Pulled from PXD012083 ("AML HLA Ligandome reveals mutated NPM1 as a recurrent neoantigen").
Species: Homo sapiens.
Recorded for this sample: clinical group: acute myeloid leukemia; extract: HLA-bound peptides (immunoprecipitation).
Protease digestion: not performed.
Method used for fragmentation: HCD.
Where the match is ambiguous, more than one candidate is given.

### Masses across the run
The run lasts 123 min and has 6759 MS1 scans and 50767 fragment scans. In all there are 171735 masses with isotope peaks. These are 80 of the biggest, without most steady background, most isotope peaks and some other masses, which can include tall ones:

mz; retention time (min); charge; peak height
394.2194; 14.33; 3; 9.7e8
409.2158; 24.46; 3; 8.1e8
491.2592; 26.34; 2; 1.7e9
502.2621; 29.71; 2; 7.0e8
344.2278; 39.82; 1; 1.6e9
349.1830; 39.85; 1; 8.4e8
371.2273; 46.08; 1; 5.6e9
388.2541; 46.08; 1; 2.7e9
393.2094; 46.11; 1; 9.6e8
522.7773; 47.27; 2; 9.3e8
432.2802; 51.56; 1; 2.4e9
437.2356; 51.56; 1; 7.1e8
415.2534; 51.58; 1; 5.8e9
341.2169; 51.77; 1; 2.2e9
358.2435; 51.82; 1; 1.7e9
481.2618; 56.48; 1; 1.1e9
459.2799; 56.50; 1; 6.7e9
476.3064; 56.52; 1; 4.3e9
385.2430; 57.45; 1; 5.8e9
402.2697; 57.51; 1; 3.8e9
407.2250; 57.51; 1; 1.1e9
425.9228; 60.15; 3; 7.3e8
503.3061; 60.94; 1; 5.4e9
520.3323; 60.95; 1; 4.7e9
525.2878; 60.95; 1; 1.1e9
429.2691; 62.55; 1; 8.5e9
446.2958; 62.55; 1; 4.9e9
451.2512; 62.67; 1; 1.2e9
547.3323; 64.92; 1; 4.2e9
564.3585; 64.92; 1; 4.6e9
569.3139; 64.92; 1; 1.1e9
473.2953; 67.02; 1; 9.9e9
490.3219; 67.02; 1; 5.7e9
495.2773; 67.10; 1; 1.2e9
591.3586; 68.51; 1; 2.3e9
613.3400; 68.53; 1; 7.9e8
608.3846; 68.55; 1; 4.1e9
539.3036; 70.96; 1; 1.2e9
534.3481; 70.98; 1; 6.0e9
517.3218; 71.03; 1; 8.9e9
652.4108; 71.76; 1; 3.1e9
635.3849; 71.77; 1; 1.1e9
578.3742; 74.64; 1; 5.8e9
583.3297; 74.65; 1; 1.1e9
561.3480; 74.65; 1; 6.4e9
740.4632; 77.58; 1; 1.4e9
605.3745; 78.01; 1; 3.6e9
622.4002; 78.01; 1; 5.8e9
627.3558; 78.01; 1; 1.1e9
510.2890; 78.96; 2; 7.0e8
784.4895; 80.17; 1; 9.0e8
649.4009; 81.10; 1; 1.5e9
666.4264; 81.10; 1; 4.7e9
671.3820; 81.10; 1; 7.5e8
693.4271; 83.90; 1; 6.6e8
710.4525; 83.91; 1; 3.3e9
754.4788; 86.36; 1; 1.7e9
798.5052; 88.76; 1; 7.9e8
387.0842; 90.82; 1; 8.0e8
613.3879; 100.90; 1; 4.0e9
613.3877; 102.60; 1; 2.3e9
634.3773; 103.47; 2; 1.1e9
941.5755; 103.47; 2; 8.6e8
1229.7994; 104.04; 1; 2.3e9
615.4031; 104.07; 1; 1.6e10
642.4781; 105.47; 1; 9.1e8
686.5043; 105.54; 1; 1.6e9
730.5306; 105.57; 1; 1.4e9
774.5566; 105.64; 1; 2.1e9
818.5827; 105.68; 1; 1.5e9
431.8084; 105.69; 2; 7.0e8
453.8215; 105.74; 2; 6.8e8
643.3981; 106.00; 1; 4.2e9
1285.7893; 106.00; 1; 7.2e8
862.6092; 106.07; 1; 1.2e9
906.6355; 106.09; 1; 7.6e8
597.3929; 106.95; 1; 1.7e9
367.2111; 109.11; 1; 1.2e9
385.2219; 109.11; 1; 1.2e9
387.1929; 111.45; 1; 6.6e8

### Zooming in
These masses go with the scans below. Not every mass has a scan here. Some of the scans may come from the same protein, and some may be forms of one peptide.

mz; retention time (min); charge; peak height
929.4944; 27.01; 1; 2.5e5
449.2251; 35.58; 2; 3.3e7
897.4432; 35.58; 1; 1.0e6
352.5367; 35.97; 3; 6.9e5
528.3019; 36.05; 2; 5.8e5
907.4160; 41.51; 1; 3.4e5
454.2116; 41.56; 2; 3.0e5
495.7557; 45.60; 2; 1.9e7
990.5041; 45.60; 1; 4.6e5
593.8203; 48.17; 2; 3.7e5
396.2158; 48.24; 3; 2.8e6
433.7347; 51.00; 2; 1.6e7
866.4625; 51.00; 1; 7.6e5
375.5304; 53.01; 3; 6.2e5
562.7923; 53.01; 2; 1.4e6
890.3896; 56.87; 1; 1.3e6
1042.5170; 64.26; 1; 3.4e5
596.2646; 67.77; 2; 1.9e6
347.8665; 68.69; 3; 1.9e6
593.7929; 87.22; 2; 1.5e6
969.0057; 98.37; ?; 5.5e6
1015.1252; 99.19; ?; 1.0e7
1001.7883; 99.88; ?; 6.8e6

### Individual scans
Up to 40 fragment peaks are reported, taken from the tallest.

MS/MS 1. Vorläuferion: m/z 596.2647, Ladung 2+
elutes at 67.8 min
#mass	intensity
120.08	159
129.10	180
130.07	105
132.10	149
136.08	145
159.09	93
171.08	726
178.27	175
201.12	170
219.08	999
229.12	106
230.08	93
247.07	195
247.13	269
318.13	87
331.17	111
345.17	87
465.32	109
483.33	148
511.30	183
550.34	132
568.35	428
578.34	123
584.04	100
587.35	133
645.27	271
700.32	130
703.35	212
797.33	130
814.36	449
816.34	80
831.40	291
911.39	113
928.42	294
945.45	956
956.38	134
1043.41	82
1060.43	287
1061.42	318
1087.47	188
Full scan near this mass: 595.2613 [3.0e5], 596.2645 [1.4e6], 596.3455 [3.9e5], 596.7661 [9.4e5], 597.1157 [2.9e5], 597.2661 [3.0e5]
Call: DMNQRWNDL
Confidence: almost certain
Source protein: Utrophin (UTRN, P46939)
Assigned peaks: y1 (132.10) | imm. W (159.09) | a2 (219.08) | y2-H2O (229.12) | int(ND) (230.08) | b2 (247.07) | y2 (247.13) | b5 (645.27) | y5 (703.35) | y6 (831.40) | y7-NH3 (928.42) | y7 (945.45) | b8-NH3 (1043.41) | b8 (1060.43)

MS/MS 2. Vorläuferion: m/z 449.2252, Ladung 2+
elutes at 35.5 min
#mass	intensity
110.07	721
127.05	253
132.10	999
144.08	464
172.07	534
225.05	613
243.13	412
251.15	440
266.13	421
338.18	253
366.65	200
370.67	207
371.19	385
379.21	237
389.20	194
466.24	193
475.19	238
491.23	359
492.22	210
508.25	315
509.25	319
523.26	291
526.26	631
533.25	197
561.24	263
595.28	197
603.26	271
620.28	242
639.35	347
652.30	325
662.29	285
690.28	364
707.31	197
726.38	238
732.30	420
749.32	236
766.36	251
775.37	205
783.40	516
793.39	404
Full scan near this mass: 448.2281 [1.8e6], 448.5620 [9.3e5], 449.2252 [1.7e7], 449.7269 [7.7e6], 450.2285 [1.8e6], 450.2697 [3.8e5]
Call: NGSLHQEL
Confidence: almost certain
Source protein: DENN domain-containing protein 3 (DENND3, A2RUS2)
Assigned peaks: imm. H (110.07) | y1 (132.10) | a2 (144.08) | b2 (172.07) | y2-H2O (243.13) | int(LH) (251.15) | int(HQ) (266.13) | int(SLH) (338.18) | y3-H2O (371.19) | y3 (389.20) | int(SLHQ) (466.24) | b5-NH3 (492.22) | y4-H2O (508.25) | b5 (509.25) | y4 (526.26) | b6-NH3 (620.28) | y5 (639.35) | y6 (726.38) | b7-NH3 (749.32) | y7 (783.40)

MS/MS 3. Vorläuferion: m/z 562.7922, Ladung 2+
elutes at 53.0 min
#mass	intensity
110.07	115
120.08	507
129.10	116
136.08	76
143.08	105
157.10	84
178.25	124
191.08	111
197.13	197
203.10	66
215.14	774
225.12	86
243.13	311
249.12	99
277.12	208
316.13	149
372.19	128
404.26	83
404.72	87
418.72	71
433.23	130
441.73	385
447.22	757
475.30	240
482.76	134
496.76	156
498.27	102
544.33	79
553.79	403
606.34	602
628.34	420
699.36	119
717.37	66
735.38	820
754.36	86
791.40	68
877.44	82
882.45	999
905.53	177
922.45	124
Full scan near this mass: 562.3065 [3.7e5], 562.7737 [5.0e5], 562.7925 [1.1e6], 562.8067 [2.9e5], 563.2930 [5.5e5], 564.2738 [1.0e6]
Call: ELFEMARTK
Confidence: almost certain
Source protein: 26S proteasome regulatory subunit 7 (PSMC2, P35998)
Assigned peaks: imm. F (120.08) | y1-H2O (129.10) | a2 (215.14) | b2-H2O (225.12) | b2 (243.13) | int(FE-CO) (249.12) | int(FE) (277.12) | b3-H2O (372.19) | y3 (404.26) | y7^2+ (441.73) | y4 (475.30) | y8^2+ (498.27) | precursor-H2O^2+ (553.79) | y5 (606.34) | y6-H2O (717.37) | y6 (735.38) | y7 (882.45)

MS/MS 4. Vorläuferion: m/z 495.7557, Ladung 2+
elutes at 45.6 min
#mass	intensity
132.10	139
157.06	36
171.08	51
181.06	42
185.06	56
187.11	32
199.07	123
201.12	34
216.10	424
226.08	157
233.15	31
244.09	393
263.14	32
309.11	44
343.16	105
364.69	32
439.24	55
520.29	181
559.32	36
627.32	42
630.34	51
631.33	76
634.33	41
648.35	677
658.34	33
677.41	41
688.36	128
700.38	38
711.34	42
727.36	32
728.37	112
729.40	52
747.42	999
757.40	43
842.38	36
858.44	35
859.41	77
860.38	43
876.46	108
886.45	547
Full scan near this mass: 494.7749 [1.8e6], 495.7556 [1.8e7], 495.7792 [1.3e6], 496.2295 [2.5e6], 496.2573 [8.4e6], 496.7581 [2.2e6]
Call: NEVQRTML
Confidence: almost certain
Source protein: 26S proteasome regulatory subunit 7 (PSMC2, P35998)
Assigned peaks: y1 (132.10) | a2 (216.10) | b2-H2O (226.08) | b2 (244.09) | y2 (263.14) | b3 (343.16) | b6^2+ (364.69) | y4 (520.29) | b5 (627.32) | y5-H2O (630.34) | y5-NH3 (631.33) | y5 (648.35) | a6 (700.38) | b6-NH3 (711.34) | b6 (728.37) | y6 (747.42) | b7-NH3 (842.38) | y7-H2O (858.44) | b7 (859.41) | y7 (876.46)

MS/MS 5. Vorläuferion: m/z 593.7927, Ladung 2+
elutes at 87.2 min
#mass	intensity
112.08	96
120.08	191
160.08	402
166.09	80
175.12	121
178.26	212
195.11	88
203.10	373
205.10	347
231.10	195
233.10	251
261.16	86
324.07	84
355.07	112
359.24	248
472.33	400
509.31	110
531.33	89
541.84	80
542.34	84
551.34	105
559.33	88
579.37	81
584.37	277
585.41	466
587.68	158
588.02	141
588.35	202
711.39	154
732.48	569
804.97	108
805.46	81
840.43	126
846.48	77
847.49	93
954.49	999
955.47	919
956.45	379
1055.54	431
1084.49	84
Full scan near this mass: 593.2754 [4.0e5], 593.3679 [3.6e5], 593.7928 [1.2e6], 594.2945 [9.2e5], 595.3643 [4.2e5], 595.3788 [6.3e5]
Call: unidentified

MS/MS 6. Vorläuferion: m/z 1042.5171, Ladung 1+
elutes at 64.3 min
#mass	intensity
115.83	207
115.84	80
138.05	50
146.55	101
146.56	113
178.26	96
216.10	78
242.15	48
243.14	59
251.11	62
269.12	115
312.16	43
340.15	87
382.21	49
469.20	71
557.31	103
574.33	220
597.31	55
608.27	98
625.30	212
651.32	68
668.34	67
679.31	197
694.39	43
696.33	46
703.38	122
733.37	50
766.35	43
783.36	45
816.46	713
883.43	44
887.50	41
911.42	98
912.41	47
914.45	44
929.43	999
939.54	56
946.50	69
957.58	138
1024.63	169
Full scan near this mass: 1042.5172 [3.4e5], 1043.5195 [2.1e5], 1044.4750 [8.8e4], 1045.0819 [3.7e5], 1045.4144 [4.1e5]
Call: (-17.03)-QDLERASQL
Confidence: almost certain
Source protein: Utrophin (UTRN, P46939)
Assigned peaks: int(SQ) (216.10) | y2-H2O (242.15) | int(LE) (243.14) | a3 (312.16) | b3 (340.15) | b4 (469.20) | y5-NH3 (557.31) | y5 (574.33) | b5-NH3 (608.27) | b5 (625.30) | a6 (668.34) | b6-NH3 (679.31) | b6 (696.33) | y6 (703.38) | b7 (783.36) | y7 (816.46) | a8 (883.43) | b8 (911.42) | y8-NH3 (914.45)

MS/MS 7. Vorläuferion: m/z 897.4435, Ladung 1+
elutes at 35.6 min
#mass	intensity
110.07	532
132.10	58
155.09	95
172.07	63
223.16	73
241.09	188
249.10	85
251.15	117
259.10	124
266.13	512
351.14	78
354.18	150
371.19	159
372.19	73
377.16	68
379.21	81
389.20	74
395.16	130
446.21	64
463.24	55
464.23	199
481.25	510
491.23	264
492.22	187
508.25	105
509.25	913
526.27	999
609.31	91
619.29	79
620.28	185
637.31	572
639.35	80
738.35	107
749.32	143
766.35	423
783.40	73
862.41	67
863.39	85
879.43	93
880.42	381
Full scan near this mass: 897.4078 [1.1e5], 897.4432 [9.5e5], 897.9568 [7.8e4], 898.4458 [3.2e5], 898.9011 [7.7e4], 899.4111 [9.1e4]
Same neutral mass as scan 2, in a different charge state and at about the same time. The peaks in common include scan 2's b2, b5, y1, y3, y4, y5 and y7.
Call: NGSLHQEL
Confidence: almost certain
Source protein: DENN domain-containing protein 3 (DENND3, A2RUS2)
Assigned peaks: imm. H (110.07) | y1 (132.10) | b2 (172.07) | int(LH-CO) (223.16) | int(LH) (251.15) | b3 (259.10) | int(HQ) (266.13) | b4-H2O (354.18) | y3-H2O (371.19) | b4 (372.19) | int(LHQ) (379.21) | y3 (389.20) | a5 (481.25) | b5-NH3 (492.22) | y4-H2O (508.25) | b5 (509.25) | y4 (526.27) | a6 (609.31) | b6-H2O (619.29) | b6-NH3 (620.28) | b6 (637.31) | y5 (639.35) | a7 (738.35) | b7-NH3 (749.32) | b7 (766.35) | y7 (783.40) | precursor-H2O (879.43) | precursor-NH3 (880.42)

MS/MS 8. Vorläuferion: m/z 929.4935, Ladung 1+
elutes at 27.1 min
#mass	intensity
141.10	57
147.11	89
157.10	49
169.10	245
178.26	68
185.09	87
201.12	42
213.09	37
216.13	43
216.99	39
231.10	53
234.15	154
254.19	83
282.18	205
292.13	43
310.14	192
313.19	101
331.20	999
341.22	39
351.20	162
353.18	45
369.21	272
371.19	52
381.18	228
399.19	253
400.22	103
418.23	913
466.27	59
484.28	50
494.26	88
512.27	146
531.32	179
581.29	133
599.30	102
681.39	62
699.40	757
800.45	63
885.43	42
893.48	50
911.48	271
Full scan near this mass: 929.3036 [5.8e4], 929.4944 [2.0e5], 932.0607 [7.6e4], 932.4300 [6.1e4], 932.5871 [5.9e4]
Call: ETPAISPSK
Confidence: almost certain
Source protein: Deoxyuridine 5'-triphosphate nucleotidohydrolase, mitochondrial (DUT, P33316)
Assigned peaks: int(PA-CO) (141.10) | y1 (147.11) | int(SP-CO) (157.10) | int(PA) (169.10) | int(SP) (185.09) | int(IS) (201.12) | y2-H2O (216.13) | b2 (231.10) | y2 (234.15) | int(PAI) (282.18) | y3-H2O (313.19) | y3 (331.20) | int(PAIS) (369.21) | a4 (371.19) | b4-H2O (381.18) | b4 (399.19) | y4-H2O (400.22) | y4 (418.23) | int(PAISP) (466.27) | a5 (484.28) | b5-H2O (494.26) | b5 (512.27) | y5 (531.32) | b6-H2O (581.29) | b6 (599.30) | y7-H2O (681.39) | y7 (699.40) | y8 (800.45) | precursor-H2O (911.48)

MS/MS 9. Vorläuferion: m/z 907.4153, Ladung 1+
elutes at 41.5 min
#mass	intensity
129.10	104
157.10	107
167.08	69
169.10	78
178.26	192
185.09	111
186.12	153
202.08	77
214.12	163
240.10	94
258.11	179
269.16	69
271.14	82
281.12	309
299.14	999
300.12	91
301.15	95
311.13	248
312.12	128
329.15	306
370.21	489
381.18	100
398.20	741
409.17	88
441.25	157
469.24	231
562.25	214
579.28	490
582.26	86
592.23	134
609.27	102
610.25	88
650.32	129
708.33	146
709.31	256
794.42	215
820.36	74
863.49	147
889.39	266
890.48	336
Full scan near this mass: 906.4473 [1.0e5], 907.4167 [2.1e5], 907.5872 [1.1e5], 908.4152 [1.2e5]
Call: QEAPSNVY
Confidence: highly likely
Source protein: DENN domain-containing protein 3 (DENND3, A2RUS2)
Assigned peaks: b2 (258.11) | int(PSN-H2O) (281.12) | int(PSN) (299.14) | a3 (301.15) | b3 (329.15) | int(PSNV) (398.20) | b4-NH3 (409.17) | y5-NH3 (562.25) | y5 (579.28) | b6-H2O (609.27) | b6-NH3 (610.25) | y6 (650.32) | b7-H2O (708.33) | b7-NH3 (709.31) | precursor-H2O (889.39)

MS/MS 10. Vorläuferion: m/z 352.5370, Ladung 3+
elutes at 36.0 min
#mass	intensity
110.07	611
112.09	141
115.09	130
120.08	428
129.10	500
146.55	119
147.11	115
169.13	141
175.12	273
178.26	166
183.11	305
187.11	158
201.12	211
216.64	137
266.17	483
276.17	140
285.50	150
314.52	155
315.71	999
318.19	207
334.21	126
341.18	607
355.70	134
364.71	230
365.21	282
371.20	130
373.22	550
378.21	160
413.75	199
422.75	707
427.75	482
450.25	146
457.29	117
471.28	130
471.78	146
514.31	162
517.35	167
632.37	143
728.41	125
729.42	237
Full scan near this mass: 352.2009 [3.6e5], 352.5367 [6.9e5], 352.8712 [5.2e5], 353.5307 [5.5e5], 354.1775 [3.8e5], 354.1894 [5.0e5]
Call: NPVDVVRTR
Confidence: almost certain
Source protein: Kidney mitochondrial carrier protein 1 (SLC25A30, Q5SVS4) (or a close relative)
Assigned peaks: imm. R-NH3 (112.09) | y1 (175.12) | y3^2+ (216.64) | y4^2+ (266.17) | y2 (276.17) | y8^3+ (314.52) | y5^2+ (315.71) | y6-NH3^2+ (364.71) | y6^2+ (373.22) | y7-H2O^2+ (413.75) | y7^2+ (422.75) | y8^2+ (471.28) | y4-NH3 (514.31) | y6-NH3 (728.41)

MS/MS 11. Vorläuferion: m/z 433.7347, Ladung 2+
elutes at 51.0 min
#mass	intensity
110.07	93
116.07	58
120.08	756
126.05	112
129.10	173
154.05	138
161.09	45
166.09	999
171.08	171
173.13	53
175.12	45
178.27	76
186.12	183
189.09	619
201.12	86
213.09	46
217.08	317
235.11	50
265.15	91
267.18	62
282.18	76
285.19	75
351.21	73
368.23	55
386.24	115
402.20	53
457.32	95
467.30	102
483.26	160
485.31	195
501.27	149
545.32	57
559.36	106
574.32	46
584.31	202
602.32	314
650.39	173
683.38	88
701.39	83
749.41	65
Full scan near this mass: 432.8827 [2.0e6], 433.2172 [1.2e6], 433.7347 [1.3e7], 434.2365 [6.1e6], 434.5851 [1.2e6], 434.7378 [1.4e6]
Call: SEGKVTVF
Confidence: almost certain
Source protein: DENN domain-containing protein 3 (DENND3, A2RUS2)
Assigned peaks: imm. F (120.08) | y1 (166.09) | int(VT-CO) (173.13) | int(GK) (186.12) | a2 (189.09) | int(VT) (201.12) | b2 (217.08) | y2 (265.15) | int(GKV) (285.19) | int(GKVT) (386.24) | b4 (402.20) | b5-H2O (483.26) | b5 (501.27) | a6 (574.32) | b6-H2O (584.31) | b6 (602.32) | y6 (650.39) | b7 (701.39)

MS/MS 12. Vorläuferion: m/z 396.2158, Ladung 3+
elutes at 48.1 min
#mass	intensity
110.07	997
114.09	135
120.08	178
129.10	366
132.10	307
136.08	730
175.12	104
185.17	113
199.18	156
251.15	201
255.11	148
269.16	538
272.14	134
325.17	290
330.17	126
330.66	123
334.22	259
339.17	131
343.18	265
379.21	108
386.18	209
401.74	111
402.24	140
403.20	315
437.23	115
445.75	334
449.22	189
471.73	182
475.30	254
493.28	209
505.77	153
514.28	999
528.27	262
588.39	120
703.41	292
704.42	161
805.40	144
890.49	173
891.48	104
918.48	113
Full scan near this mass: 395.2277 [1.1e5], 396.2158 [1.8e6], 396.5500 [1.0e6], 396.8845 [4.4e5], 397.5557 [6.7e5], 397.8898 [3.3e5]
Call: DRNKYQIHI
Confidence: almost certain
Source protein: 26S proteasome regulatory subunit 7 (PSMC2, P35998)
Assigned peaks: imm. H (110.07) | y1-H2O (114.09) | y1 (132.10) | imm. Y (136.08) | y2-H2O (251.15) | b2-NH3 (255.11) | y2 (269.16) | b2 (272.14) | b5-H2O^2+ (330.17) | b5-NH3^2+ (330.66) | b5^2+ (339.17) | int(QIH) (379.21) | b3 (386.18) | b6^2+ (403.20) | y4-NH3 (493.28) | b4 (514.28) | b8^2+ (528.27) | b6 (805.40) | b7 (918.48)

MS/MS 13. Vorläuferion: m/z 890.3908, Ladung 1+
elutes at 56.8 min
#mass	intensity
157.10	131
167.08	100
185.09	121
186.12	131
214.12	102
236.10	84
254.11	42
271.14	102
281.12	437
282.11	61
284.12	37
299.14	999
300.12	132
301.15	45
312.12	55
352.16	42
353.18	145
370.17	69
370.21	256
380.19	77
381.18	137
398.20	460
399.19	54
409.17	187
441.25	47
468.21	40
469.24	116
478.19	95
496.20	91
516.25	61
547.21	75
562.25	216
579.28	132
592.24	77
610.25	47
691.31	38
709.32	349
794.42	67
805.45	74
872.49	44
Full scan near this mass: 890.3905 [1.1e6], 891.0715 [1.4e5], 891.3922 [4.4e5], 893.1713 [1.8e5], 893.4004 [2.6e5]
Call: (-17.03)-QEAPSNVY
Confidence: almost certain
Source protein: DENN domain-containing protein 3 (DENND3, A2RUS2)
Assigned peaks: int(PSN-H2O) (281.12) | a3 (284.12) | int(PSN) (299.14) | int(SNV) (301.15) | b3 (312.12) | int(APSN) (370.17) | a4 (381.18) | int(PSNV) (398.20) | b4 (409.17) | a5 (468.21) | b5-H2O (478.19) | b5 (496.20) | y5-NH3 (562.25) | y5 (579.28) | b6-H2O (592.24) | b6 (610.25) | b7-H2O (691.31) | b7 (709.32)

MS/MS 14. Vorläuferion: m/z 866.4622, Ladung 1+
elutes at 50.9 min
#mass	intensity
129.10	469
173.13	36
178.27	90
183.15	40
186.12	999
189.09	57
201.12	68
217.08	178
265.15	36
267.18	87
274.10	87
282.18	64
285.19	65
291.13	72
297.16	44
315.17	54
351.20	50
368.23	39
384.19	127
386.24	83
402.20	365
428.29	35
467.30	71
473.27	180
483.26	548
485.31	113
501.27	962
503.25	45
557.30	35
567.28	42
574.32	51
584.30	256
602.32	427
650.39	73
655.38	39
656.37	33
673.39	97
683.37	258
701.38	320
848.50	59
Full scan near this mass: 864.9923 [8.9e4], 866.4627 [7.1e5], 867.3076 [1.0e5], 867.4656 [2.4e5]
Same neutral mass as scan 11, in a different charge state and at about the same time. Recurring here: that scan's b2, b4, b5, b6, b7, y2 and y6.
Call: SEGKVTVF
Confidence: almost certain
Source protein: DENN domain-containing protein 3 (DENND3, A2RUS2)
Assigned peaks: int(VT-CO) (173.13) | int(GK) (186.12) | a2 (189.09) | int(VT) (201.12) | b2 (217.08) | y2 (265.15) | b3 (274.10) | int(GKV) (285.19) | int(EGK-H2O) (297.16) | int(EGK) (315.17) | b4-H2O (384.19) | int(GKVT) (386.24) | b4 (402.20) | int(KVTV) (428.29) | a5 (473.27) | b5-H2O (483.26) | b5 (501.27) | a6 (574.32) | b6-H2O (584.30) | b6 (602.32) | y6 (650.39) | a7 (673.39) | b7-H2O (683.37) | b7 (701.38)

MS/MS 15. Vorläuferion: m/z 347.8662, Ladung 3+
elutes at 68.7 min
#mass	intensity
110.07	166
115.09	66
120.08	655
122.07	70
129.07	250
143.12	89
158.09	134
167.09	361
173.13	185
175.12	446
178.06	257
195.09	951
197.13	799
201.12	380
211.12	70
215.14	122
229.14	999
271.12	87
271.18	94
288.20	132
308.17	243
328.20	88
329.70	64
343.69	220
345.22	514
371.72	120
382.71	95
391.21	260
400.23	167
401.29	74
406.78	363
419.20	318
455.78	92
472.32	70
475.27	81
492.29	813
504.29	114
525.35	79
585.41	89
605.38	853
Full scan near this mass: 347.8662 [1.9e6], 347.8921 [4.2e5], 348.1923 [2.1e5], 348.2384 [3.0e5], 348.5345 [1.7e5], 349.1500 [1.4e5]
Call: EIGHIFGLR
Confidence: almost certain
Source protein: Archaemetzincin-2 (AMZ2, Q86W34)
Assigned peaks: imm. H (110.07) | imm. F (120.08) | y1-NH3 (158.09) | int(GH-CO) (167.09) | y1 (175.12) | int(GH) (195.09) | a2 (215.14) | y2-NH3 (271.18) | y2 (288.20) | int(IGH) (308.17) | y3-NH3 (328.20) | y3 (345.22) | y6^2+ (371.72) | y7^2+ (400.23) | b4-H2O (419.20) | y4-NH3 (475.27) | y4 (492.29) | y5 (605.38)

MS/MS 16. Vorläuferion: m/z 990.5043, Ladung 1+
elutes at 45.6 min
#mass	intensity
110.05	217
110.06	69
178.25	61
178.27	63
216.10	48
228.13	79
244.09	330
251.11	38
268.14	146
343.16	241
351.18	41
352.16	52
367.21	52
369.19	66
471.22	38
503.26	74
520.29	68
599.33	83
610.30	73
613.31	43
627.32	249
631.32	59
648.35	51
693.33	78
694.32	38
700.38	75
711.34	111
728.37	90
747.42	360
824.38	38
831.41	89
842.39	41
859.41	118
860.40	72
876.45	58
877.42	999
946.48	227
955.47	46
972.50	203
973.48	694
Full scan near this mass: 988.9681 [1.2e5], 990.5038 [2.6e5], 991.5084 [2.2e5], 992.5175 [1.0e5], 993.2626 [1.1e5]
The same neutral mass as scan 4, at another charge and at about the same time. Shared peaks include scan 4's b2, b3, b5, b6, b7, y4, y5 and y6.
Call: NEVQRTML
Confidence: almost certain
Source protein: 26S proteasome regulatory subunit 7 (PSMC2, P35998)
Assigned peaks: a2 (216.10) | int(VQ) (228.13) | b2 (244.09) | b3 (343.16) | b4 (471.22) | y4-NH3 (503.26) | y4 (520.29) | a5 (599.33) | b5-NH3 (610.30) | b5 (627.32) | y5-NH3 (631.32) | y5 (648.35) | a6 (700.38) | b6-NH3 (711.34) | b6 (728.37) | y6 (747.42) | a7 (831.41) | b7 (859.41) | precursor-H2O (972.50) | precursor-NH3 (973.48)

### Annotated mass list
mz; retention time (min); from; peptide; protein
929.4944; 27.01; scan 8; ETPAISPSK; DUT
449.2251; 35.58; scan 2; NGSLHQEL; DENND3
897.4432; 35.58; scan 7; NGSLHQEL; DENND3
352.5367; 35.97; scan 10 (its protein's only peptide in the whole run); NPVDVVRTR; SLC25A30 (or a close relative) (rests on one peptide)
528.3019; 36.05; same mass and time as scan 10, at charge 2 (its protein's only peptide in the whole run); NPVDVVRTR; SLC25A30 (or a close relative) (rests on one peptide)
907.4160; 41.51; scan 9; QEAPSNVY; DENND3
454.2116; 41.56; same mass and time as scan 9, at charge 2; QEAPSNVY; DENND3
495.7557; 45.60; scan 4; NEVQRTML; PSMC2
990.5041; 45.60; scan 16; NEVQRTML; PSMC2
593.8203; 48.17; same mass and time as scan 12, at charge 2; DRNKYQIHI; PSMC2
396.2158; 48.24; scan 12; DRNKYQIHI; PSMC2
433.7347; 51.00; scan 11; SEGKVTVF; DENND3
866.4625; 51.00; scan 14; SEGKVTVF; DENND3
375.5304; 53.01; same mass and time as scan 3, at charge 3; ELFEMARTK; PSMC2
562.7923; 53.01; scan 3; ELFEMARTK; PSMC2
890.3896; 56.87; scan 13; (-17.03)-QEAPSNVY; DENND3
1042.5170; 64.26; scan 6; (-17.03)-QDLERASQL; UTRN
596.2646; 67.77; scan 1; DMNQRWNDL; UTRN
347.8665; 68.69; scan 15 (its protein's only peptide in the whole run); EIGHIFGLR; AMZ2 (rests on one peptide)
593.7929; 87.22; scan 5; no label; -
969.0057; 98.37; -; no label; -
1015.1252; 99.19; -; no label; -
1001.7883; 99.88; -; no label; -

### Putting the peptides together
- Scans 1 and 6: 2 peptides of Utrophin (UTRN, P46939). These scans cover residues 1537-1545 and 2535-2543 of its 3433 residues.
- Scans 2, 7, 9, 11, 13 and 14: 3 peptides of DENN domain-containing protein 3 (DENND3, A2RUS2). These scans cover residues 922-929, 998-1005 and 1058-1065 of its 1198 residues.
- Scans 3, 4, 12 and 16: 3 peptides of 26S proteasome regulatory subunit 7 (PSMC2, P35998). These scans cover residues 143-151, 259-267 and 293-300 of its 433 residues.